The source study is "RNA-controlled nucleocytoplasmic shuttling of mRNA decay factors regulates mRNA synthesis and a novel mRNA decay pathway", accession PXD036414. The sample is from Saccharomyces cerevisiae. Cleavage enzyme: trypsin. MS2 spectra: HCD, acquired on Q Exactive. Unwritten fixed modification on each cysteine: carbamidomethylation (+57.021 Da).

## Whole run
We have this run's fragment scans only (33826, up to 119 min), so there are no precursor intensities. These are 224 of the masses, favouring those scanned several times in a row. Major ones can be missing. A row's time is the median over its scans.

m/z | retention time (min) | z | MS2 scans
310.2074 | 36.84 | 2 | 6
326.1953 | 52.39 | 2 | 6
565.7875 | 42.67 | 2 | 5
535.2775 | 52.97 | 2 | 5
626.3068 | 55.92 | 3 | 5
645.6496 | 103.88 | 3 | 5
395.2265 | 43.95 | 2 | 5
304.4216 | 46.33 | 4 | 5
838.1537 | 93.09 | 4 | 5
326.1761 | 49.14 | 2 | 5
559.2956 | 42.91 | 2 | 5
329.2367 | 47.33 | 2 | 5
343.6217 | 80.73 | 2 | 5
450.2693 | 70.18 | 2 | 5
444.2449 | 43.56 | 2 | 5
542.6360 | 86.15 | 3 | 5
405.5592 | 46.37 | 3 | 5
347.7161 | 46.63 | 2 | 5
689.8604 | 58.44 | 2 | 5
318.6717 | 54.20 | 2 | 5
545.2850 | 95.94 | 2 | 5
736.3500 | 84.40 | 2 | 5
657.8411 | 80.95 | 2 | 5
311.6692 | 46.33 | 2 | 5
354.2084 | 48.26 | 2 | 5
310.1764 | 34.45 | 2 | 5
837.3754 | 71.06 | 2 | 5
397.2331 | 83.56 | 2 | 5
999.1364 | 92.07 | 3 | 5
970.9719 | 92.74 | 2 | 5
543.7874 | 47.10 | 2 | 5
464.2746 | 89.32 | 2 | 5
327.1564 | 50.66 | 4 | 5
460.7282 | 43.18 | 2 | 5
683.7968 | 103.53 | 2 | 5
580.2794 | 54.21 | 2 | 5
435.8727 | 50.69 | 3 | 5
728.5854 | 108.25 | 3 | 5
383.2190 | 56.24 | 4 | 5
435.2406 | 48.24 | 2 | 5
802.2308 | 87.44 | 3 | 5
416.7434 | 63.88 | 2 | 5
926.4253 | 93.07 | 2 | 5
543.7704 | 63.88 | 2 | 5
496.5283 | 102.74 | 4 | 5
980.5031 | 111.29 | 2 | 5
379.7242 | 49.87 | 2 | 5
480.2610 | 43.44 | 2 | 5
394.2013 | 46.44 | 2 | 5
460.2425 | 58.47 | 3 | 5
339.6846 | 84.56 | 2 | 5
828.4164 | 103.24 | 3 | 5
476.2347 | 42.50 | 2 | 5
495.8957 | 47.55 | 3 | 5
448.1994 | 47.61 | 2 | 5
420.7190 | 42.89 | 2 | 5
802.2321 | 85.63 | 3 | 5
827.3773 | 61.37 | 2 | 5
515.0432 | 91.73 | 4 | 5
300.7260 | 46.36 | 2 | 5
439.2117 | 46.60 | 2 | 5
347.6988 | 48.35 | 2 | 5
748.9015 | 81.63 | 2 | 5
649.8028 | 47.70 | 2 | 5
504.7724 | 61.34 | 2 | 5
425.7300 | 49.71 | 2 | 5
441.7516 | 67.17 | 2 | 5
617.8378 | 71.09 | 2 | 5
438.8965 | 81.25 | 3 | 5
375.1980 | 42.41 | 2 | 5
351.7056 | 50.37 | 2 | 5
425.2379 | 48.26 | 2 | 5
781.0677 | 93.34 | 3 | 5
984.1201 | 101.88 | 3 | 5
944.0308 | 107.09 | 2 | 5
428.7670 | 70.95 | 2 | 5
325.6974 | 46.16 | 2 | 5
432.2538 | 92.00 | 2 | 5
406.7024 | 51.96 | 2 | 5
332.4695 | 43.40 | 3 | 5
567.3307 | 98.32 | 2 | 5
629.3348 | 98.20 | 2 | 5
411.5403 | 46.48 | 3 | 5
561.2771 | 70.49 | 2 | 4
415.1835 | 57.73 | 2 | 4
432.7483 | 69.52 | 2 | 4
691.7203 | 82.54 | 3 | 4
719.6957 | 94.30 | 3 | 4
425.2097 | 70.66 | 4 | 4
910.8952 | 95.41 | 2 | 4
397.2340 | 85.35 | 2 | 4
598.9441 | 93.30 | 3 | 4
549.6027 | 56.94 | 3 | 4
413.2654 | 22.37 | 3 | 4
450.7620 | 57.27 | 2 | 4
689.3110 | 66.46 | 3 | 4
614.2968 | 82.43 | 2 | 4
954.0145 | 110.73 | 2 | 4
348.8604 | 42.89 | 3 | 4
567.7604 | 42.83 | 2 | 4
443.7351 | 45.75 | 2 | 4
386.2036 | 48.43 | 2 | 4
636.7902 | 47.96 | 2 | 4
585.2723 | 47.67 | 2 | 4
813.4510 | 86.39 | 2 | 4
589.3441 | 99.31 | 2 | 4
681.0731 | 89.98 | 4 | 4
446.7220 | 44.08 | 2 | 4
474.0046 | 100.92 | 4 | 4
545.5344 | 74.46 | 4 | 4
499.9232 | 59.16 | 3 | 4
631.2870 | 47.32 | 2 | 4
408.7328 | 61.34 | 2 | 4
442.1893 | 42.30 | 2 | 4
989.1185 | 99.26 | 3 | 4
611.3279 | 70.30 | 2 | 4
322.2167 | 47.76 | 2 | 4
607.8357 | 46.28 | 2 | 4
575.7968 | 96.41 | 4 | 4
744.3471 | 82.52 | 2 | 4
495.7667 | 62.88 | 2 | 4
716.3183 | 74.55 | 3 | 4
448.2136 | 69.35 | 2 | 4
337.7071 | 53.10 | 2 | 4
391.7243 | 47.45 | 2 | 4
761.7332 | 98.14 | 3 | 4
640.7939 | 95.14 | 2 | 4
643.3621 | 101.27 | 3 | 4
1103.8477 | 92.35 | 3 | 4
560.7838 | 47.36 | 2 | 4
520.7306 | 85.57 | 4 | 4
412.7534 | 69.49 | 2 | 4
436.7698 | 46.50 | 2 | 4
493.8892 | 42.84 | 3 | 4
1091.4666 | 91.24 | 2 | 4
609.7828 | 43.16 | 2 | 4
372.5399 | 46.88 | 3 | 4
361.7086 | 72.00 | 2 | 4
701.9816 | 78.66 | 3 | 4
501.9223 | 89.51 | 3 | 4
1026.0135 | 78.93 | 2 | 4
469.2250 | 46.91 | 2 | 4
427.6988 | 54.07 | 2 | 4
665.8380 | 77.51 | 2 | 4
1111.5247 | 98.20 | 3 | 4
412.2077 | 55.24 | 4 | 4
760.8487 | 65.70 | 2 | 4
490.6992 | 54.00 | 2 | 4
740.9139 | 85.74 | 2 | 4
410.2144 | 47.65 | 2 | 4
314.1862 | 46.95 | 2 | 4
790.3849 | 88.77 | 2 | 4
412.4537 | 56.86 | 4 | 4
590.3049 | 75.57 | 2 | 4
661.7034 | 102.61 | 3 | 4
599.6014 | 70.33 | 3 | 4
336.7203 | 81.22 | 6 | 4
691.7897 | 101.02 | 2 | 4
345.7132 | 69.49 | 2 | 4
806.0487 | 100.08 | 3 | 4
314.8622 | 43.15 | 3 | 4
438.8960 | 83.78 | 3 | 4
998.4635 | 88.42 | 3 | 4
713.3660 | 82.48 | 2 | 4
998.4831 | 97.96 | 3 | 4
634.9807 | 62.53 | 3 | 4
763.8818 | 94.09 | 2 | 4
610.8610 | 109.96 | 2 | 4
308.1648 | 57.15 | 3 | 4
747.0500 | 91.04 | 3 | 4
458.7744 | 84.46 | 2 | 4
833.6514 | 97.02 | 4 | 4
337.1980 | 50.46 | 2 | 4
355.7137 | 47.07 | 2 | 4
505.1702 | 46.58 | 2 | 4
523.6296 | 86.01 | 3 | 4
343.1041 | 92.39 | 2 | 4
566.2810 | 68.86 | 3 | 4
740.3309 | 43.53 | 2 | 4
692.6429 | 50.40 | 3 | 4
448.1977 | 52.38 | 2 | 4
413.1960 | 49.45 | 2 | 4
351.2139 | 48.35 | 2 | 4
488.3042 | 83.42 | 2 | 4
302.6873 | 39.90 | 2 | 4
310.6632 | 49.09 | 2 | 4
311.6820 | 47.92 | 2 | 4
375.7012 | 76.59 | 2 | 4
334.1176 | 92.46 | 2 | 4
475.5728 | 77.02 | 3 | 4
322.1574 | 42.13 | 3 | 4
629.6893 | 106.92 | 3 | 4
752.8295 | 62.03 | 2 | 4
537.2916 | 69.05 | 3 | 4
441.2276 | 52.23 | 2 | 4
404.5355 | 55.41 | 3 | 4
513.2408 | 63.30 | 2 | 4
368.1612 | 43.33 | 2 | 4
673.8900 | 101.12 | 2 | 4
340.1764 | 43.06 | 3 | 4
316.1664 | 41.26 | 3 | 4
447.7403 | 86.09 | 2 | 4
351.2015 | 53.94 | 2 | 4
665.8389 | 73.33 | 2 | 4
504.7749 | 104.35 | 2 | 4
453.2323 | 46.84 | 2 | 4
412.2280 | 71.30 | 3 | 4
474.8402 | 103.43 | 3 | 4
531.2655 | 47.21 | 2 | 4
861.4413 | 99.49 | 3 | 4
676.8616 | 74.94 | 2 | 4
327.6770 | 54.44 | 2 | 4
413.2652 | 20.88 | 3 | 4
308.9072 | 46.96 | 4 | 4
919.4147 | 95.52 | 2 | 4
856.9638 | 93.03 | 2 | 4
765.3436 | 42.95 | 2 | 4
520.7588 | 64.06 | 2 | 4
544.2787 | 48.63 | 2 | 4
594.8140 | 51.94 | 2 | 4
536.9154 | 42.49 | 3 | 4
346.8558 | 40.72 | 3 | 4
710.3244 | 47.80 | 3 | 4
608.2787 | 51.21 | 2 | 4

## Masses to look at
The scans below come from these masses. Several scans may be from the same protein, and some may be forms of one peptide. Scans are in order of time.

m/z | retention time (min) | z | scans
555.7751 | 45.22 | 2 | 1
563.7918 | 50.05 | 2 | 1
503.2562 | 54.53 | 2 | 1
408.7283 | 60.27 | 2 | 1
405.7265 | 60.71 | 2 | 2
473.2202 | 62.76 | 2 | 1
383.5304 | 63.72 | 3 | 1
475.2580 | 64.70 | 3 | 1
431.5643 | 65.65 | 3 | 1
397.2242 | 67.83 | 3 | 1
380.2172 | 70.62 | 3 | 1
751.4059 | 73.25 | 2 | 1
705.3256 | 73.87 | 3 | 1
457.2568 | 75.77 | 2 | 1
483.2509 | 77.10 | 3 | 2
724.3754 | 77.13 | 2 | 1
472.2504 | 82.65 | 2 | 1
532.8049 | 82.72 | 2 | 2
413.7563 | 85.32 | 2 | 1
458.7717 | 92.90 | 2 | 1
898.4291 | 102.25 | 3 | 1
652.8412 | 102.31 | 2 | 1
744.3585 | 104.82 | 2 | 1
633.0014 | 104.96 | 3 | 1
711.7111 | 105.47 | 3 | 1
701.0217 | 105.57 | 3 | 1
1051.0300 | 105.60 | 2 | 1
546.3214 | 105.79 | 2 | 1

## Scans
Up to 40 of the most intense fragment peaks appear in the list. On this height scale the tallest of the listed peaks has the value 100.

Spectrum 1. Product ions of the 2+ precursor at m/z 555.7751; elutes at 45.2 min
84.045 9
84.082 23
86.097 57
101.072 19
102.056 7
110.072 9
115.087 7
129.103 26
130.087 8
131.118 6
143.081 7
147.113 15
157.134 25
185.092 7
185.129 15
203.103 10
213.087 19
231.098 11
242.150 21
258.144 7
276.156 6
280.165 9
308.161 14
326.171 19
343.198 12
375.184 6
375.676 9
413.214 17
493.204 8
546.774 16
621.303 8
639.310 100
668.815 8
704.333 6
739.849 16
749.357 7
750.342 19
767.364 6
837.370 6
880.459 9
Putative peptide: ETLQPEHEK [99%]
Peaks accounted for:
84.045 9 imm(E-H2O)
84.082 23 imm(K-NH3)
86.097 57 imm(L/I)
101.072 19 imm(Q)
102.056 7 a1+
110.072 9 imm(H)
115.087 7 none
129.103 26 y1-H2O+
130.087 8 y1-NH3+
131.118 6 none
143.081 7 none
147.113 15 y1+
157.134 25 none
185.092 7 none
185.129 15 none
203.103 10 a2+
213.087 19 b2-H2O+
231.098 11 b2+
242.150 21 internal LQ
258.144 7 y2-H2O+
276.156 6 y2+
280.165 9 none
308.161 14 none
326.171 19 b3-H2O+
343.198 12 internal TLQ
375.184 6 y6-H2O++
375.676 9 y6-NH3++
413.214 17 y3+
493.204 8 internal PEHE
546.774 16 parent-H2O++
621.303 8 y5-H2O+
639.310 100 y5+
668.815 8 none
704.333 6 none
739.849 16 none
749.357 7 y6-H2O+
750.342 19 y6-NH3+
767.364 6 y6+
837.370 6 none
880.459 9 y7+

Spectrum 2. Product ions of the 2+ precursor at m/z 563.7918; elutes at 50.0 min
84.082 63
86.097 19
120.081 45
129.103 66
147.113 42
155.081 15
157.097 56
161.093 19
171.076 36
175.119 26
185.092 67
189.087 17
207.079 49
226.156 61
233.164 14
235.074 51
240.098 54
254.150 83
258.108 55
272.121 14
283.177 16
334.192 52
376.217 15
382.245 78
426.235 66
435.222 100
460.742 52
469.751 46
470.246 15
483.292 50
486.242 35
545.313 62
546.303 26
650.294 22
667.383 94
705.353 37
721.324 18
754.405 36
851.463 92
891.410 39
Putative peptide: TSSPSPSPPAAK [99%]
Peaks accounted for:
84.082 63 imm(K-NH3)
86.097 19 none
120.081 45 none
129.103 66 y1-H2O+
147.113 42 y1+
155.081 15 none
157.097 56 none
161.093 19 a2+
171.076 36 b2-H2O+
175.119 26 none
185.092 67 none
189.087 17 b2+
207.079 49 none
226.156 61 none
233.164 14 none
235.074 51 none
240.098 54 none
254.150 83 none
258.108 55 b3-H2O+
272.121 14 none
283.177 16 none
334.192 52 y7++
376.217 15 none
382.245 78 none
426.235 66 y9++
435.222 100 none
460.742 52 y10-H2O++
469.751 46 y10++
470.246 15 none
483.292 50 y5+
486.242 35 none
545.313 62 none
546.303 26 none
650.294 22 none
667.383 94 y7+
705.353 37 none
721.324 18 none
754.405 36 y8+
851.463 92 y9+
891.410 39 none

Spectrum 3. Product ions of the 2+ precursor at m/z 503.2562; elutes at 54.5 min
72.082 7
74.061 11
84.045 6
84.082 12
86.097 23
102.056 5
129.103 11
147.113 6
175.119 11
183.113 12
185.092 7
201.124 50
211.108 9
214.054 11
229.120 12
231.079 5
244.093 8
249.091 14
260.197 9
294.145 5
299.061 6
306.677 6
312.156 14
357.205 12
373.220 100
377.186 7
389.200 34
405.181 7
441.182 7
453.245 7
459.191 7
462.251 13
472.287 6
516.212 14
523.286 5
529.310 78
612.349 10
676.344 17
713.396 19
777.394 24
Putative peptide: EVTM[+15.9949]GVPTR [99%]
Peaks accounted for:
72.082 7 imm(V)
74.061 11 imm(T)
84.045 6 imm(E-H2O)
84.082 12 none
86.097 23 none
102.056 5 a1+
129.103 11 none
147.113 6 none
175.119 11 y1+
183.113 12 none
185.092 7 none
201.124 50 a2+
211.108 9 b2-H2O+
214.054 11 none
229.120 12 b2+
231.079 5 internal TM[+15.9949]-H2O
244.093 8 none
249.091 14 internal TM[+15.9949]
260.197 9 none
294.145 5 none
299.061 6 none
306.677 6 none
312.156 14 b3-H2O+
357.205 12 none
373.220 100 y3+
377.186 7 none
389.200 34 y7++
405.181 7 internal VTM[+15.9949]G
441.182 7 none
453.245 7 none
459.191 7 b4-H2O+
462.251 13 none
472.287 6 y4+
516.212 14 b5-H2O+
523.286 5 none
529.310 78 y5+
612.349 10 y6-CH4SO+
676.344 17 y6+
713.396 19 y7-CH4SO+
777.394 24 y7+

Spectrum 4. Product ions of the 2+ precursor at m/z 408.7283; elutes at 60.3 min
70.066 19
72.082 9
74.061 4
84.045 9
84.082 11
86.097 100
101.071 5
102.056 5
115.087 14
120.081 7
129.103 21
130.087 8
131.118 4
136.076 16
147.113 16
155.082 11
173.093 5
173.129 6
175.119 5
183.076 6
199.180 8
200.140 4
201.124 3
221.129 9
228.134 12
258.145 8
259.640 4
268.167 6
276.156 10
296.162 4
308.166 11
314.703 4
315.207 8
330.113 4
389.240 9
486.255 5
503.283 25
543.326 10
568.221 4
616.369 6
Putative peptide: EAINIEK [95%]
Peaks accounted for:
70.066 19 none
72.082 9 none
74.061 4 none
84.045 9 imm(E-H2O)
84.082 11 imm(K-NH3)
86.097 100 imm(L/I)
101.071 5 none
102.056 5 a1+
115.087 14 none
120.081 7 none
129.103 21 y1-H2O+
130.087 8 y1-NH3+
131.118 4 none
136.076 16 none
147.113 16 y1+
155.082 11 none
173.093 5 a2+
173.129 6 none
175.119 5 none
183.076 6 b2-H2O+
199.180 8 none
200.140 4 internal IN-CO
201.124 3 none
221.129 9 none
228.134 12 internal IN
258.145 8 y2-H2O+
259.640 4 none
268.167 6 none
276.156 10 y2+
296.162 4 b3-H2O+
308.166 11 none
314.703 4 none
315.207 8 none
330.113 4 none
389.240 9 y3+
486.255 5 y4-NH3+
503.283 25 y4+
543.326 10 none
568.221 4 none
616.369 6 y5+

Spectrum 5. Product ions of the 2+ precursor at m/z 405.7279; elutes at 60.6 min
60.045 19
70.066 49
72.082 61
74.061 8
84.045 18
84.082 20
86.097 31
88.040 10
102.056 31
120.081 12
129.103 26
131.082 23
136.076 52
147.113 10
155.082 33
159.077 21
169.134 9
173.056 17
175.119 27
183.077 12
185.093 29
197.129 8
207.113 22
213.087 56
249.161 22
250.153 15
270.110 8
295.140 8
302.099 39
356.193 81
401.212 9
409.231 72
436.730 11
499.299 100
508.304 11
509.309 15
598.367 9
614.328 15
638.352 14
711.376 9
Putative peptide: VPDPINR [98%]
Peaks accounted for:
60.045 19 none
70.066 49 imm(P)
72.082 61 imm(V)
74.061 8 none
84.045 18 none
84.082 20 none
86.097 31 imm(L/I)
88.040 10 imm(D)
102.056 31 none
120.081 12 none
129.103 26 none
131.082 23 none
136.076 52 none
147.113 10 none
155.082 33 none
159.077 21 none
169.134 9 a2+
173.056 17 none
175.119 27 y1+
183.077 12 none
185.093 29 none
197.129 8 b2+
207.113 22 none
213.087 56 none
249.161 22 none
250.153 15 y4++
270.110 8 none
295.140 8 none
302.099 39 none
356.193 81 y6++
401.212 9 none
409.231 72 none
436.730 11 none
499.299 100 y4+
508.304 11 none
509.309 15 none
598.367 9 none
614.328 15 y5+
638.352 14 none
711.376 9 y6+

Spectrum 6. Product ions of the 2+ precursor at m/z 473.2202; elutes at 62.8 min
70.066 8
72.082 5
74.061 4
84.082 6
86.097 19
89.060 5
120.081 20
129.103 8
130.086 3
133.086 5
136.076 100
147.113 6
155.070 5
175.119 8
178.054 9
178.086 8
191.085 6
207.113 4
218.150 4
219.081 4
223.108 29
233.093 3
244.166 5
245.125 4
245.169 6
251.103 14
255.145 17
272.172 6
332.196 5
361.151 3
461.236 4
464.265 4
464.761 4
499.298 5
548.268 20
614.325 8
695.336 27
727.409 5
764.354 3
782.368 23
Putative peptide: YSFSENAK [99%]
Peaks accounted for:
70.066 8 none
72.082 5 none
74.061 4 none
84.082 6 imm(K-NH3)
86.097 19 none
89.060 5 none
120.081 20 imm(F)
129.103 8 y1-H2O+
130.086 3 y1-NH3+
133.086 5 none
136.076 100 imm(Y)
147.113 6 y1+
155.070 5 none
175.119 8 none
178.054 9 none
178.086 8 none
191.085 6 none
207.113 4 none
218.150 4 y2+
219.081 4 none
223.108 29 a2+
233.093 3 b2-H2O+
244.166 5 none
245.125 4 none
245.169 6 none
251.103 14 b2+
255.145 17 none
272.172 6 none
332.196 5 y3+
361.151 3 none
461.236 4 y4+
464.265 4 none
464.761 4 none
499.298 5 none
548.268 20 y5+
614.325 8 none
695.336 27 y6+
727.409 5 none
764.354 3 y7-H2O+
782.368 23 y7+

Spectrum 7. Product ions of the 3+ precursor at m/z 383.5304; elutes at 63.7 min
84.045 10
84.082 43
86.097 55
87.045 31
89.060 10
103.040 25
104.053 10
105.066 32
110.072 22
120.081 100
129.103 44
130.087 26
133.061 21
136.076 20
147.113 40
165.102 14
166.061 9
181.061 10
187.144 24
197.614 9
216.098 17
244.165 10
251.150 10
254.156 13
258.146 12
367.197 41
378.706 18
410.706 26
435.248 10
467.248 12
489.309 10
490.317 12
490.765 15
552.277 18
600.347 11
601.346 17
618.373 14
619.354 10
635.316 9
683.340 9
Putative peptide: SQIHM[+15.9949]FIEK [99%]
Peaks accounted for:
84.045 10 imm(E-H2O)
84.082 43 imm(K-NH3)
86.097 55 imm(L/I)
87.045 31 none
89.060 10 none
103.040 25 none
104.053 10 imm(M)
105.066 32 none
110.072 22 imm(H)
120.081 100 imm(F)
129.103 44 y1-H2O+
130.087 26 y1-NH3+
133.061 21 none
136.076 20 none
147.113 40 y1+
165.102 14 none
166.061 9 none
181.061 10 none
187.144 24 none
197.614 9 none
216.098 17 b2+
244.165 10 none
251.150 10 none
254.156 13 none
258.146 12 y2-H2O+
367.197 41 none
378.706 18 y6-CH4SO++
410.706 26 y6++
435.248 10 y7-CH4SO++
467.248 12 y7++
489.309 10 none
490.317 12 none
490.765 15 none
552.277 18 none
600.347 11 none
601.346 17 none
618.373 14 none
619.354 10 none
635.316 9 none
683.340 9 y5+

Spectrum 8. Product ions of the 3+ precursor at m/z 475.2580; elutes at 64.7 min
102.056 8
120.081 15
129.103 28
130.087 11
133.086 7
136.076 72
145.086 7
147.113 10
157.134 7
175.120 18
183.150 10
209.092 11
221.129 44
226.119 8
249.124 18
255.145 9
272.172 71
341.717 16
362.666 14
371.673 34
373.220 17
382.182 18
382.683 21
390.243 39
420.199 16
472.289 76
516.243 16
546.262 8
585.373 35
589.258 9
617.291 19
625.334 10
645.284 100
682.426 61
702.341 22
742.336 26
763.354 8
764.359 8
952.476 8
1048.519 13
Putative peptide: TREEEPPIVTPR [99%]
Peaks accounted for:
102.056 8 imm(E)
120.081 15 none
129.103 28 none
130.087 11 none
133.086 7 none
136.076 72 none
145.086 7 none
147.113 10 none
157.134 7 none
175.120 18 y1+
183.150 10 none
209.092 11 none
221.129 44 none
226.119 8 none
249.124 18 none
255.145 9 y2-NH3+
272.172 71 y2+
341.717 16 y6++
362.666 14 b6-H2O++
371.673 34 b6++
373.220 17 y3+
382.182 18 none
382.683 21 none
390.243 39 y7++
420.199 16 b7++
472.289 76 y4+
516.243 16 b4+
546.262 8 none
585.373 35 y5+
589.258 9 none
617.291 19 a5+
625.334 10 none
645.284 100 b5+
682.426 61 y6+
702.341 22 none
742.336 26 b6+
763.354 8 none
764.359 8 none
952.476 8 b8+
1048.519 13 none

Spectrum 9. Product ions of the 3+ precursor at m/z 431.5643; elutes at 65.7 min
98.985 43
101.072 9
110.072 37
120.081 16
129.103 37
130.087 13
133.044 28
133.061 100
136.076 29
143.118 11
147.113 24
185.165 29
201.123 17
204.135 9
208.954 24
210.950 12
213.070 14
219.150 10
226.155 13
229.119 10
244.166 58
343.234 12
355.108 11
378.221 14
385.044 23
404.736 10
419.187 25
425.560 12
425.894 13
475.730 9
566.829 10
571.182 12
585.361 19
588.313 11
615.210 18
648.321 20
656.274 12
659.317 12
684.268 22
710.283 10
Putative peptide: CPNLSQHIVPK [99%]
Peaks accounted for:
98.985 43 none
101.072 9 imm(Q)
110.072 37 imm(H)
120.081 16 none
129.103 37 y1-H2O+
130.087 13 y1-NH3+
133.044 28 a1+
133.061 100 none
136.076 29 none
143.118 11 none
147.113 24 y1+
185.165 29 none
201.123 17 none
204.135 9 none
208.954 24 none
210.950 12 none
213.070 14 none
219.150 10 none
226.155 13 y2-H2O+
229.119 10 none
244.166 58 y2+
343.234 12 y3+
355.108 11 b3-NH3+
378.221 14 y10+++
385.044 23 none
404.736 10 y7++
419.187 25 b7++
425.560 12 parent-H2O+++
425.894 13 parent-NH3+++
475.730 9 b8++
566.829 10 y10++
571.182 12 none
585.361 19 none
588.313 11 none
615.210 18 none
648.321 20 none
656.274 12 none
659.317 12 none
684.268 22 none
710.283 10 none

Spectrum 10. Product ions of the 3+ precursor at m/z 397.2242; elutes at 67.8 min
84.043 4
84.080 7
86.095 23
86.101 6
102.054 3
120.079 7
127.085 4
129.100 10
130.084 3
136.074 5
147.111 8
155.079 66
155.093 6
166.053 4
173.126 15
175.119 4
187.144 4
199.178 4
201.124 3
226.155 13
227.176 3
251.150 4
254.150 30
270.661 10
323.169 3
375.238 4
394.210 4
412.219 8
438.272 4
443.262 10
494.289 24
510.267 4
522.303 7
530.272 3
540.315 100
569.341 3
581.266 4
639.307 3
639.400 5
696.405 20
Putative peptide: [-17.0265]-QRIEEIYKK [90%]
Peaks accounted for:
84.043 4 a1+
84.080 7 imm(K-NH3)
86.095 23 imm(L/I)
86.101 6 none
102.054 3 imm(E)
120.079 7 none
127.085 4 none
129.100 10 none
130.084 3 y1-NH3+
136.074 5 imm(Y)
147.111 8 y1+
155.079 66 none
155.093 6 none
166.053 4 none
173.126 15 none
175.119 4 none
187.144 4 none
199.178 4 none
201.124 3 none
226.155 13 none
227.176 3 none
251.150 4 none
254.150 30 none
270.661 10 none
323.169 3 none
375.238 4 none
394.210 4 none
412.219 8 none
438.272 4 y3+
443.262 10 none
494.289 24 none
510.267 4 b4+
522.303 7 none
530.272 3 none
540.315 100 none
569.341 3 none
581.266 4 none
639.307 3 b5+
639.400 5 none
696.405 20 none

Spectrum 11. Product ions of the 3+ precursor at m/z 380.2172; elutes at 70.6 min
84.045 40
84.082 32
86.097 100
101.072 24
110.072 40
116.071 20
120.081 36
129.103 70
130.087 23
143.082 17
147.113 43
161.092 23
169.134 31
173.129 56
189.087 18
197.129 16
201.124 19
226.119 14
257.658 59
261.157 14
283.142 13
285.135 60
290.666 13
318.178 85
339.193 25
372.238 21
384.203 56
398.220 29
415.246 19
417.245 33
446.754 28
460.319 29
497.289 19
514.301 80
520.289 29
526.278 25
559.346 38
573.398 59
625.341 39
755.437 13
Putative peptide: VFHLQPVGNK [99%]
Peaks accounted for:
84.045 40 imm(Q-NH3)
84.082 32 imm(K-NH3)
86.097 100 imm(L/I)
101.072 24 imm(Q)
110.072 40 imm(H)
116.071 20 none
120.081 36 imm(F)
129.103 70 y1-H2O+
130.087 23 y1-NH3+
143.082 17 none
147.113 43 y1+
161.092 23 none
169.134 31 internal PV-CO
173.129 56 none
189.087 18 none
197.129 16 internal PV
201.124 19 none
226.119 14 internal QP
257.658 59 y5++
261.157 14 y2+
283.142 13 none
285.135 60 internal FH
290.666 13 none
318.178 85 y3+
339.193 25 none
372.238 21 none
384.203 56 b3+
398.220 29 internal FHL
415.246 19 none
417.245 33 y4+
446.754 28 y8++
460.319 29 none
497.289 19 b4+
514.301 80 y5+
520.289 29 y9++
526.278 25 internal FHLQ
559.346 38 none
573.398 59 none
625.341 39 b5+
755.437 13 y7+

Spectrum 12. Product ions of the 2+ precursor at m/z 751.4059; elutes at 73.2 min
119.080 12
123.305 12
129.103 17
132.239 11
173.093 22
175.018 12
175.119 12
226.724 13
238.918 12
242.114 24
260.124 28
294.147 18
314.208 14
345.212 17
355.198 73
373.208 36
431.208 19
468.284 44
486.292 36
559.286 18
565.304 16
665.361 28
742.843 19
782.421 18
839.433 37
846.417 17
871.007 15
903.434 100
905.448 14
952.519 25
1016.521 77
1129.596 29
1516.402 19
Putative peptide: TASIIIGNSTLHM[+15.9949]K [99%]
Peaks accounted for:
119.080 12 none
123.305 12 none
129.103 17 y1-H2O+
132.239 11 none
173.093 22 b2+
175.018 12 none
175.119 12 none
226.724 13 none
238.918 12 none
242.114 24 b3-H2O+
260.124 28 b3+
294.147 18 y2+
314.208 14 internal SII
345.212 17 a4+
355.198 73 b4-H2O+
373.208 36 b4+
431.208 19 y3+
468.284 44 b5-H2O+
486.292 36 b5+
559.286 18 none
565.304 16 y10++
665.361 28 y12++
742.843 19 none
782.421 18 none
839.433 37 y8-CH4SO+
846.417 17 y7+
871.007 15 none
903.434 100 y8+
905.448 14 none
952.519 25 y9-CH4SO+
1016.521 77 y9+
1129.596 29 y10+
1516.402 19 none

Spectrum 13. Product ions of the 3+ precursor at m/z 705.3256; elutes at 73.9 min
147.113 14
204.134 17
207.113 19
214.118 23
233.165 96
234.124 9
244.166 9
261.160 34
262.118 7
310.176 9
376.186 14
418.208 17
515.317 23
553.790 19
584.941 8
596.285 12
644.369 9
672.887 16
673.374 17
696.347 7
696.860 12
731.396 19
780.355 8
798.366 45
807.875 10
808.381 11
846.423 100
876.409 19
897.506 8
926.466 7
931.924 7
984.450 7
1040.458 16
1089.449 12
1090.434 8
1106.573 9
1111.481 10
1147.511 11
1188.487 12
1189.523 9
Putative peptide: SFQHCATADAVKPDEFYK [90%]
Peaks accounted for:
147.113 14 y1+
204.134 17 none
207.113 19 a2+
214.118 23 none
233.165 96 none
234.124 9 none
244.166 9 none
261.160 34 none
262.118 7 none
310.176 9 y2+
376.186 14 none
418.208 17 none
515.317 23 none
553.790 19 none
584.941 8 none
596.285 12 none
644.369 9 none
672.887 16 none
673.374 17 none
696.347 7 none
696.860 12 none
731.396 19 none
780.355 8 y6-H2O+
798.366 45 y6+
807.875 10 y14++
808.381 11 y14++ iso1
846.423 100 none
876.409 19 y15++
897.506 8 none
926.466 7 y7+
931.924 7 y16-NH3++
984.450 7 b17++
1040.458 16 none
1089.449 12 b10+
1090.434 8 none
1106.573 9 none
1111.481 10 none
1147.511 11 none
1188.487 12 none
1189.523 9 none

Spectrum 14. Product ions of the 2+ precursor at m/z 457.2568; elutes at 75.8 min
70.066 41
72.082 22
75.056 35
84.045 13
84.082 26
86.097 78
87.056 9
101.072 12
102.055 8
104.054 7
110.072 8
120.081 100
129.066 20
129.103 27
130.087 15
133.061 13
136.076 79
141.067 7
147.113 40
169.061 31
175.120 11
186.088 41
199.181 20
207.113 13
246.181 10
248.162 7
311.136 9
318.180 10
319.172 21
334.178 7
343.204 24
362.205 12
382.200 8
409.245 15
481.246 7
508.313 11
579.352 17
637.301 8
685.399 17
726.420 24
Putative peptide: [-17.0265]-QAQEILTK [90%]
Peaks accounted for:
70.066 41 none
72.082 22 none
75.056 35 none
84.045 13 a1+
84.082 26 imm(K-NH3)
86.097 78 imm(L/I)
87.056 9 none
101.072 12 imm(Q)
102.055 8 imm(E)
104.054 7 none
110.072 8 none
120.081 100 none
129.066 20 none
129.103 27 y1-H2O+
130.087 15 y1-NH3+
133.061 13 none
136.076 79 none
141.067 7 none
147.113 40 y1+
169.061 31 none
175.120 11 none
186.088 41 none
199.181 20 none
207.113 13 none
246.181 10 none
248.162 7 y2+
311.136 9 b3+
318.180 10 none
319.172 21 none
334.178 7 none
343.204 24 none
362.205 12 none
382.200 8 none
409.245 15 none
481.246 7 none
508.313 11 none
579.352 17 none
637.301 8 none
685.399 17 none
726.420 24 none

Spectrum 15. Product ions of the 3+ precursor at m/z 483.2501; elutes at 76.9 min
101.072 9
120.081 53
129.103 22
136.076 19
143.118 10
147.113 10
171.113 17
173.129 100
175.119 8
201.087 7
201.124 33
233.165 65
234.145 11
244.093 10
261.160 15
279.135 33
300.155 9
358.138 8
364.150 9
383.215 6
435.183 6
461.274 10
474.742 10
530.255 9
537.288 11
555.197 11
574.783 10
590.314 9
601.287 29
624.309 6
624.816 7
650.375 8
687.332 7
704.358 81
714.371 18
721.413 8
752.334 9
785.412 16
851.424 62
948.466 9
Putative peptide: TVVAEYAIAM[+15.9949]AHR [99%]
Peaks accounted for:
101.072 9 none
120.081 53 none
129.103 22 none
136.076 19 imm(Y)
143.118 10 none
147.113 10 none
171.113 17 none
173.129 100 a2+
175.119 8 y1+
201.087 7 none
201.124 33 b2+
233.165 65 none
234.145 11 none
244.093 10 none
261.160 15 none
279.135 33 none
300.155 9 internal VAE
358.138 8 none
364.150 9 internal AEY
383.215 6 y3+
435.183 6 none
461.274 10 none
474.742 10 y8++
530.255 9 y4+
537.288 11 y5-CH4SO+
555.197 11 none
574.783 10 y10++
590.314 9 none
601.287 29 y5+
624.309 6 y11++
624.816 7 y11++ iso1
650.375 8 y6-CH4SO+
687.332 7 none
704.358 81 none
714.371 18 y6+
721.413 8 y7-CH4SO+
752.334 9 none
785.412 16 y7+
851.424 62 none
948.466 9 y8+

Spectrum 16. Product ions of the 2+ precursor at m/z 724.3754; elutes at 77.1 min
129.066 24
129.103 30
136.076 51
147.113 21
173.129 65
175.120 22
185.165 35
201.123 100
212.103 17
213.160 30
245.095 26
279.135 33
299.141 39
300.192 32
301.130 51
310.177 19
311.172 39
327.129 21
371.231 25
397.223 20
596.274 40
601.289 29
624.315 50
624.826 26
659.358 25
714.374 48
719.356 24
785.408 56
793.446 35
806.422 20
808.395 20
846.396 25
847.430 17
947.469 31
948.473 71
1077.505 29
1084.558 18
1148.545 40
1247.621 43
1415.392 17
Same neutral mass as scan 15, in a different charge state and at about the same time. Recurring here: scan 15's b2+, y1+, y5+, y6+, y7+, y8+ and y11++.
Putative peptide: TVVAEYAIAM[+15.9949]AHR [99%]
Peaks accounted for:
129.066 24 none
129.103 30 none
136.076 51 imm(Y)
147.113 21 none
173.129 65 a2+
175.120 22 y1+
185.165 35 none
201.123 100 b2+
212.103 17 none
213.160 30 none
245.095 26 none
279.135 33 none
299.141 39 none
300.192 32 b3+
301.130 51 none
310.177 19 none
311.172 39 none
327.129 21 none
371.231 25 b4+
397.223 20 none
596.274 40 none
601.289 29 y5+
624.315 50 y11++
624.826 26 none
659.358 25 none
714.374 48 y6+
719.356 24 none
785.408 56 y7+
793.446 35 none
806.422 20 none
808.395 20 none
846.396 25 none
847.430 17 none
947.469 31 none
948.473 71 y8+
1077.505 29 y9+
1084.558 18 y10-CH4SO+
1148.545 40 y10+
1247.621 43 y11+
1415.392 17 none

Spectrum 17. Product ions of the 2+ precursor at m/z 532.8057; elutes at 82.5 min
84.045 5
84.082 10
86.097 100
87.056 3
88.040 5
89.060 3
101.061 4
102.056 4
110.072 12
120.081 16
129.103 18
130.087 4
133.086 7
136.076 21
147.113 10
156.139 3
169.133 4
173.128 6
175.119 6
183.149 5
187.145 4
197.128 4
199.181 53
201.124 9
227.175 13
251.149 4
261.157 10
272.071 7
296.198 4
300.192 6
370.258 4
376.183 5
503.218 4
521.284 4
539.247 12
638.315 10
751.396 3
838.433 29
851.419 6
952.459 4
Putative peptide: LISLVYDNK [99%]
Peaks accounted for:
84.045 5 none
84.082 10 imm(K-NH3)
86.097 100 imm(L/I)
87.056 3 imm(N)
88.040 5 imm(D)
89.060 3 none
101.061 4 none
102.056 4 none
110.072 12 none
120.081 16 none
129.103 18 y1-H2O+
130.087 4 y1-NH3+
133.086 7 none
136.076 21 imm(Y)
147.113 10 y1+
156.139 3 none
169.133 4 none
173.128 6 internal IS-CO
175.119 6 none
183.149 5 none
187.145 4 none
197.128 4 none
199.181 53 a2+
201.124 9 internal IS
227.175 13 b2+
251.149 4 none
261.157 10 y2+
272.071 7 none
296.198 4 b3-H2O+
300.192 6 internal SLV
370.258 4 none
376.183 5 y3+
503.218 4 none
521.284 4 none
539.247 12 y4+
638.315 10 y5+
751.396 3 y6+
838.433 29 y7+
851.419 6 none
952.459 4 none

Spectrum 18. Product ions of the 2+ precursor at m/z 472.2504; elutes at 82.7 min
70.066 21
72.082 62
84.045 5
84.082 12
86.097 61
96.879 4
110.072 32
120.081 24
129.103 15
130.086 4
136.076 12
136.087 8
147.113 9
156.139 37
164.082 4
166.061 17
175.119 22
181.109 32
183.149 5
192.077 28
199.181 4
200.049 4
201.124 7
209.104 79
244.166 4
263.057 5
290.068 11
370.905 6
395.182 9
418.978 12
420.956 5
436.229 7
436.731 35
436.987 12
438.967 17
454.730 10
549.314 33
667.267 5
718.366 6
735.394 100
Putative peptide: AHWNFLR [98%]
Peaks accounted for:
70.066 21 none
72.082 62 none
84.045 5 none
84.082 12 none
86.097 61 imm(L/I)
96.879 4 none
110.072 32 imm(H)
120.081 24 imm(F)
129.103 15 none
130.086 4 none
136.076 12 none
136.087 8 none
147.113 9 none
156.139 37 none
164.082 4 none
166.061 17 none
175.119 22 y1+
181.109 32 a2+
183.149 5 none
192.077 28 none
199.181 4 none
200.049 4 none
201.124 7 none
209.104 79 b2+
244.166 4 none
263.057 5 none
290.068 11 none
370.905 6 none
395.182 9 b3+
418.978 12 none
420.956 5 none
436.229 7 none
436.731 35 y6++
436.987 12 none
438.967 17 none
454.730 10 none
549.314 33 y4+
667.267 5 none
718.366 6 y5-NH3+
735.394 100 y5+

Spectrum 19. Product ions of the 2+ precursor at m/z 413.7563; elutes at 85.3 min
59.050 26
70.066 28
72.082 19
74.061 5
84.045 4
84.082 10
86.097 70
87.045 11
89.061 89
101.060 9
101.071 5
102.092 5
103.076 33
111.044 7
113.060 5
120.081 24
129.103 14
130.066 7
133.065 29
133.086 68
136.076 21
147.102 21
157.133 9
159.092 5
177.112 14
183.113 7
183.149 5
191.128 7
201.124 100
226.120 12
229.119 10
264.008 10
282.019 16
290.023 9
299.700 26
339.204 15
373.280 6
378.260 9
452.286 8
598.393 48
Putative peptide: DLPQILK [45%]; another sequence or form [55%]
Peaks accounted for:
59.050 26 none
70.066 28 imm(P)
72.082 19 none
74.061 5 none
84.045 4 imm(Q-NH3)
84.082 10 imm(K-NH3)
86.097 70 imm(L/I)
87.045 11 none
89.061 89 none
101.060 9 none
101.071 5 imm(Q)
102.092 5 none
103.076 33 none
111.044 7 none
113.060 5 none
120.081 24 none
129.103 14 y1-H2O+
130.066 7 none
133.065 29 none
133.086 68 none
136.076 21 none
147.102 21 none
157.133 9 none
159.092 5 none
177.112 14 none
183.113 7 none
183.149 5 none
191.128 7 none
201.124 100 a2+
226.120 12 none
229.119 10 b2+
264.008 10 none
282.019 16 none
290.023 9 none
299.700 26 y5++
339.204 15 internal LPQ
373.280 6 y3+
378.260 9 none
452.286 8 internal LPQI
598.393 48 y5+

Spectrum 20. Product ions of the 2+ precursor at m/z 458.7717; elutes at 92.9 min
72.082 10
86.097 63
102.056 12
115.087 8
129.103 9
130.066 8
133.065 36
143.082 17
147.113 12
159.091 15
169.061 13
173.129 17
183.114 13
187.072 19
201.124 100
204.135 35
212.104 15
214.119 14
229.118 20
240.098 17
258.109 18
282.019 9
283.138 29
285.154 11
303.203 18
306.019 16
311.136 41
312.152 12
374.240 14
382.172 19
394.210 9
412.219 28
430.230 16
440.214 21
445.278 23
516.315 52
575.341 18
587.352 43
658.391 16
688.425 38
Putative peptide: DLLDLTVK [90%]
Peaks accounted for:
72.082 10 imm(V)
86.097 63 imm(L/I)
102.056 12 none
115.087 8 none
129.103 9 y1-H2O+
130.066 8 none
133.065 36 none
143.082 17 none
147.113 12 y1+
159.091 15 none
169.061 13 none
173.129 17 none
183.114 13 none
187.072 19 none
201.124 100 a2+
204.135 35 none
212.104 15 none
214.119 14 none
229.118 20 b2+
240.098 17 none
258.109 18 none
282.019 9 none
283.138 29 none
285.154 11 none
303.203 18 none
306.019 16 none
311.136 41 none
312.152 12 none
374.240 14 none
382.172 19 none
394.210 9 none
412.219 28 none
430.230 16 none
440.214 21 none
445.278 23 none
516.315 52 none
575.341 18 y5+
587.352 43 none
658.391 16 none
688.425 38 y6+

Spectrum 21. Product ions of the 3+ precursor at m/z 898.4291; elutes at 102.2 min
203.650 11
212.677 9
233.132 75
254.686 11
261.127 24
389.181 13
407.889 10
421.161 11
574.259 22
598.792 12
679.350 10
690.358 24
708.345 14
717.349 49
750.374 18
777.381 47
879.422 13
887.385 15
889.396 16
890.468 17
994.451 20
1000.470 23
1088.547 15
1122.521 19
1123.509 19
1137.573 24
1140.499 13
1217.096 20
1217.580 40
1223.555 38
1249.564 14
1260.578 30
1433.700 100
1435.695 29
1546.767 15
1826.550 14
Putative peptide: M[+15.9949]LCVFNTHQIPLTQDEAEFLDR [90%]
Peaks accounted for:
203.650 11 none
212.677 9 none
233.132 75 a2+
254.686 11 none
261.127 24 b2+
389.181 13 none
407.889 10 none
421.161 11 b3+
574.259 22 b9++
598.792 12 none
679.350 10 y5+
690.358 24 none
708.345 14 y12-H2O++
717.349 49 y12++
750.374 18 y6+
777.381 47 b13-H2O++
879.422 13 y7+
887.385 15 none
889.396 16 none
890.468 17 none
994.451 20 y8+
1000.470 23 none
1088.547 15 none
1122.521 19 y9+
1123.509 19 none
1137.573 24 none
1140.499 13 none
1217.096 20 y20++
1217.580 40 none
1223.555 38 y10+
1249.564 14 none
1260.578 30 b10+
1433.700 100 y12+
1435.695 29 none
1546.767 15 y13+
1826.550 14 none

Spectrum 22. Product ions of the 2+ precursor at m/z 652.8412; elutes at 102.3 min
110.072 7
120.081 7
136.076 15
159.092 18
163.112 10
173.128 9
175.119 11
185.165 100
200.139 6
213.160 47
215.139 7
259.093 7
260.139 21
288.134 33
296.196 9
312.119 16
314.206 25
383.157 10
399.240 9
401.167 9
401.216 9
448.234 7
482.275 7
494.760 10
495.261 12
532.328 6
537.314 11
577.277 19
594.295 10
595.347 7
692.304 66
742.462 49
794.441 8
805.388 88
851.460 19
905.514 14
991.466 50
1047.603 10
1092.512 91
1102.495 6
Putative peptide: VITWLDEICR [99%]
Peaks accounted for:
110.072 7 none
120.081 7 none
136.076 15 none
159.092 18 imm(W)
163.112 10 none
173.128 9 none
175.119 11 y1+
185.165 100 a2+
200.139 6 none
213.160 47 b2+
215.139 7 internal IT
259.093 7 none
260.139 21 internal TW-CO
288.134 33 internal TW
296.196 9 b3-H2O+
312.119 16 none
314.206 25 b3+
383.157 10 none
399.240 9 none
401.167 9 none
401.216 9 internal ITW
448.234 7 y3+
482.275 7 b4-H2O+
494.760 10 none
495.261 12 none
532.328 6 none
537.314 11 none
577.277 19 y4+
594.295 10 y9-H2O++
595.347 7 none
692.304 66 y5+
742.462 49 none
794.441 8 none
805.388 88 y6+
851.460 19 none
905.514 14 none
991.466 50 y7+
1047.603 10 none
1092.512 91 y8+
1102.495 6 none

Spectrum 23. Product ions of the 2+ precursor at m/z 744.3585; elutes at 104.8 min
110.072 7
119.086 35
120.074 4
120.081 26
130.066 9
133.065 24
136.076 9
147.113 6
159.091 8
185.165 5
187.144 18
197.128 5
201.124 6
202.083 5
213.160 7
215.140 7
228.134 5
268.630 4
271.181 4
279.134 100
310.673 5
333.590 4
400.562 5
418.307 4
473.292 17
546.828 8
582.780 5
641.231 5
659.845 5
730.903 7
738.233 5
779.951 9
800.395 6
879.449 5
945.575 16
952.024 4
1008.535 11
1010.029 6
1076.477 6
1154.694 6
Putative peptide: unidentified

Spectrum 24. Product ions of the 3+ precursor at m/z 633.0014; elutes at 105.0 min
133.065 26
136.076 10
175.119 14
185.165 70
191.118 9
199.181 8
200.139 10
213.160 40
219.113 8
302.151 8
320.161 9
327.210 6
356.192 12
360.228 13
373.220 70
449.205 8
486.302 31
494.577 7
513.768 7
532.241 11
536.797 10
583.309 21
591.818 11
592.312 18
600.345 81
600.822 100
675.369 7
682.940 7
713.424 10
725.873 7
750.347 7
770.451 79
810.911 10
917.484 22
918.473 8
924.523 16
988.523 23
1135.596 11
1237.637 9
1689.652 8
Putative peptide: VLFATETFAM[+15.9949]GLNLPTR [99%]
Peaks accounted for:
133.065 26 none
136.076 10 none
175.119 14 y1+
185.165 70 a2+
191.118 9 internal FA-CO
199.181 8 none
200.139 10 none
213.160 40 b2+
219.113 8 internal FA
302.151 8 internal FAT-H2O
320.161 9 internal FAT
327.210 6 none
356.192 12 y3-NH3+
360.228 13 b3+
373.220 70 y3+
449.205 8 internal FATE
486.302 31 y4+
494.577 7 none
513.768 7 none
532.241 11 none
536.797 10 none
583.309 21 none
591.818 11 none
592.312 18 none
600.345 81 y5+
600.822 100 none
675.369 7 none
682.940 7 none
713.424 10 y6+
725.873 7 none
750.347 7 none
770.451 79 y7+
810.911 10 none
917.484 22 y8+
918.473 8 none
924.523 16 y9-CH4SO+
988.523 23 y9+
1135.596 11 y10+
1237.637 9 none
1689.652 8 none

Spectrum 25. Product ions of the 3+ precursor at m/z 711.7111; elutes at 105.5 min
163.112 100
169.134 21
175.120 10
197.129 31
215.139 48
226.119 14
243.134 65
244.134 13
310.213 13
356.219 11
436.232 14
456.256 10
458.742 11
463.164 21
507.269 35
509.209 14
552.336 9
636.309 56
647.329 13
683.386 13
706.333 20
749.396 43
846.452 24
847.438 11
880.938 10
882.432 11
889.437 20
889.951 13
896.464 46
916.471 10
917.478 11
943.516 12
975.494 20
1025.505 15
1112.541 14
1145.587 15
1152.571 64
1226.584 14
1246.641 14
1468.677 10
Putative peptide: ELIPVINQNSEFLEANFR [90%]
Peaks accounted for:
163.112 100 none
169.134 21 internal PV-CO
175.120 10 y1+
197.129 31 internal PV
215.139 48 a2+
226.119 14 none
243.134 65 b2+
244.134 13 none
310.213 13 internal IPV
356.219 11 b3+
436.232 14 y3+
456.256 10 none
458.742 11 none
463.164 21 none
507.269 35 y4+
509.209 14 none
552.336 9 b5+
636.309 56 y5+
647.329 13 none
683.386 13 none
706.333 20 none
749.396 43 y6+
846.452 24 none
847.438 11 none
880.938 10 y15-NH3++
882.432 11 none
889.437 20 y15++
889.951 13 none
896.464 46 y7+
916.471 10 none
917.478 11 none
943.516 12 none
975.494 20 none
1025.505 15 y8+
1112.541 14 y9+
1145.587 15 none
1152.571 64 none
1226.584 14 y10+
1246.641 14 none
1468.677 10 y12+

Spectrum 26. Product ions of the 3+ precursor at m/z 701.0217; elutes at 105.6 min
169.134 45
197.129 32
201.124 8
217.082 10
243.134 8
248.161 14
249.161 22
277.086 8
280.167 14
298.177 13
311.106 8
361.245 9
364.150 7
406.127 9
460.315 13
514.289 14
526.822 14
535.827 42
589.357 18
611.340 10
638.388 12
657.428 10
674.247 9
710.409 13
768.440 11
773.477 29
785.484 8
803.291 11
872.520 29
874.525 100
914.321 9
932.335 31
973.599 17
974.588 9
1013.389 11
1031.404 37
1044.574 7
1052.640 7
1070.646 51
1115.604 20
Putative peptide: TDFYM[+15.9949]EEVPVTAIEVITK [99%]
Peaks accounted for:
169.134 45 internal VP-CO
197.129 32 internal VP
201.124 8 internal VT
217.082 10 b2+
243.134 8 internal IE
248.161 14 y2+
249.161 22 none
277.086 8 internal M[+15.9949]E
280.167 14 internal PVT-H2O
298.177 13 internal PVT
311.106 8 internal YM[+15.9949]
361.245 9 y3+
364.150 7 b3+
406.127 9 internal M[+15.9949]EE
460.315 13 y4+
514.289 14 none
526.822 14 y10-H2O++
535.827 42 y10++
589.357 18 y5+
611.340 10 internal PVTAIE
638.388 12 none
657.428 10 none
674.247 9 b5+
710.409 13 none
768.440 11 none
773.477 29 y7+
785.484 8 none
803.291 11 b6+
872.520 29 none
874.525 100 y8+
914.321 9 b7-H2O+
932.335 31 b7+
973.599 17 y9+
974.588 9 none
1013.389 11 b8-H2O+
1031.404 37 b8+
1044.574 7 none
1052.640 7 y10-H2O+
1070.646 51 y10+
1115.604 20 none

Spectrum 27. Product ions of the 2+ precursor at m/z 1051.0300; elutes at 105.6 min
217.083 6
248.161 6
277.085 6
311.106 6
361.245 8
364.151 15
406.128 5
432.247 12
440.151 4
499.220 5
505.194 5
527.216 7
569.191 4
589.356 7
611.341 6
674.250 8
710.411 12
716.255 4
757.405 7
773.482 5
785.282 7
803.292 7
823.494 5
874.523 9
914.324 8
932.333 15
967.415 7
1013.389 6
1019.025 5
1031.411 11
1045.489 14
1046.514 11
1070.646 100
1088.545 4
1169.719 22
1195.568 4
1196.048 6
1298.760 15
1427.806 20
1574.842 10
The same neutral mass as scan 26, in a different charge state and at about the same time. Shared peaks include that scan's b7+, b8+, y2+, y3+, y5+, y7+, y8+ and y10+.
Putative peptide: TDFYM[+15.9949]EEVPVTAIEVITK [99%]
Peaks accounted for:
217.083 6 b2+
248.161 6 y2+
277.085 6 internal M[+15.9949]E
311.106 6 internal YM[+15.9949]
361.245 8 y3+
364.151 15 b3+
406.128 5 internal M[+15.9949]EE
432.247 12 none
440.151 4 internal YM[+15.9949]E
499.220 5 a4+
505.194 5 internal M[+15.9949]EEV
527.216 7 b4+
569.191 4 internal YM[+15.9949]EE
589.356 7 y5+
611.341 6 internal PVTAIE
674.250 8 b5+
710.411 12 none
716.255 4 none
757.405 7 none
773.482 5 y7+
785.282 7 b6-H2O+
803.292 7 b6+
823.494 5 none
874.523 9 y8+
914.324 8 b7-H2O+
932.333 15 b7+
967.415 7 none
1013.389 6 b8-H2O+
1019.025 5 parent-CH4SO++
1031.411 11 b8+
1045.489 14 none
1046.514 11 none
1070.646 100 y10+
1088.545 4 none
1169.719 22 y11+
1195.568 4 none
1196.048 6 none
1298.760 15 y12+
1427.806 20 y13+
1574.842 10 y14+

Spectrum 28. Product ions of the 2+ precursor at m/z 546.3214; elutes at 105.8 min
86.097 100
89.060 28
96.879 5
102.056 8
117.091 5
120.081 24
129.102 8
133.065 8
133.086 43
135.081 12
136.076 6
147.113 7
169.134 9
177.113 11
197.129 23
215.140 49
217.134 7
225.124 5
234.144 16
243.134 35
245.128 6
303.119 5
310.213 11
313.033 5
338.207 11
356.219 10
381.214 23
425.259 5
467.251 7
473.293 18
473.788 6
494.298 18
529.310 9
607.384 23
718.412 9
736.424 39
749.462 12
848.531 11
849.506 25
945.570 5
Putative peptide: ELIEILFSK [99%]
Peaks accounted for:
86.097 100 imm(L/I)
89.060 28 none
96.879 5 none
102.056 8 a1+
117.091 5 none
120.081 24 imm(F)
129.102 8 y1-H2O+
133.065 8 none
133.086 43 none
135.081 12 none
136.076 6 none
147.113 7 y1+
169.134 9 none
177.113 11 none
197.129 23 none
215.140 49 a2+
217.134 7 none
225.124 5 b2-H2O+
234.144 16 y2+
243.134 35 b2+
245.128 6 none
303.119 5 none
310.213 11 none
313.033 5 none
338.207 11 b3-H2O+
356.219 10 b3+
381.214 23 y3+
425.259 5 y7++
467.251 7 b4-H2O+
473.293 18 none
473.788 6 none
494.298 18 y4+
529.310 9 none
607.384 23 y5+
718.412 9 y6-H2O+
736.424 39 y6+
749.462 12 none
848.531 11 none
849.506 25 y7+
945.570 5 y8-NH3+

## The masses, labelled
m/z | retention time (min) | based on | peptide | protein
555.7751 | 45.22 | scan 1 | ETLQPEHEK | SKI2
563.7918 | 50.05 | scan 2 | TSSPSPSPPAAK | UBP3
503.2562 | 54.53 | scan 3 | EVTM[+15.9949]GVPTR | SKI2
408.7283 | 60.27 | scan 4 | EAINIEK | SKI2
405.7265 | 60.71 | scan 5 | VPDPINR | SKI2
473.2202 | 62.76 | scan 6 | YSFSENAK | SKI2
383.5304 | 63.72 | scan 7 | SQIHM[+15.9949]FIEK | SKI2
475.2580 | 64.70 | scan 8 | TREEEPPIVTPR | SKI2
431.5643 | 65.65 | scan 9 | CPNLSQHIVPK | SKI2
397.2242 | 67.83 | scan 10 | [-17.0265]-QRIEEIYKK | SKI2
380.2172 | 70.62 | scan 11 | VFHLQPVGNK | UTP4
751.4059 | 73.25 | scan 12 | TASIIIGNSTLHM[+15.9949]K | SKI2
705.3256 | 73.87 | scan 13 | SFQHCATADAVKPDEFYK | UBP3
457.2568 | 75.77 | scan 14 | [-17.0265]-QAQEILTK | CRM1
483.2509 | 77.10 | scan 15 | TVVAEYAIAM[+15.9949]AHR | SKI2
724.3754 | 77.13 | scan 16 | TVVAEYAIAM[+15.9949]AHR | SKI2
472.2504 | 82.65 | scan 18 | AHWNFLR | CRM1
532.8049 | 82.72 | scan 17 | LISLVYDNK | CRM1
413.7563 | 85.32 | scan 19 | DLPQILK (only a guess) | SKI2 (or a close relative), if the peptide is right
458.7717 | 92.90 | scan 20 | DLLDLTVK | CRM1
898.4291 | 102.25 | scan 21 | M[+15.9949]LCVFNTHQIPLTQDEAEFLDR | SKI2
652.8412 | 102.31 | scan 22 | VITWLDEICR | SKI2
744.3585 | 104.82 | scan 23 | unknown | -
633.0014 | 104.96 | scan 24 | VLFATETFAM[+15.9949]GLNLPTR | SKI2
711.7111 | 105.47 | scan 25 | ELIPVINQNSEFLEANFR | SKI2
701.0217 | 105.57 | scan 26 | TDFYM[+15.9949]EEVPVTAIEVITK | SKI2
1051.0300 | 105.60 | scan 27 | TDFYM[+15.9949]EEVPVTAIEVITK | SKI2
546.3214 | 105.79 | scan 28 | ELIEILFSK | SKI2

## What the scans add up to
- Scans 1, 3, 4, 5, 6, 7, 8, 9, 10, 12, 15, 16, 21, 22, 24, 25, 26, 27 and 28: 17 peptides of Antiviral helicase SKI2 (SKI2, P35207). These scans cover residues 94-100, 358-370, 517-534, 658-666, 705-713, 718-734, 791-799, 828-844, 968-985, 1021-1027, 1054-1064, 1159-1170, 1176-1206, 1241-1250 and 1254-1267 of its 1287 residues. Scan 19 may belong here too.
- Scans 2 and 13: 2 peptides of Ubiquitin carboxyl-terminal hydrolase 3 (UBP3, Q01477). These scans cover residues 337-348 and 550-567 of its 912 residues.
- Scans 14, 17, 18 and 20: 4 peptides of Exportin-1 (CRM1, P30822). These scans cover residues 33-40, 534-541, 568-574 and 962-970 of its 1084 residues.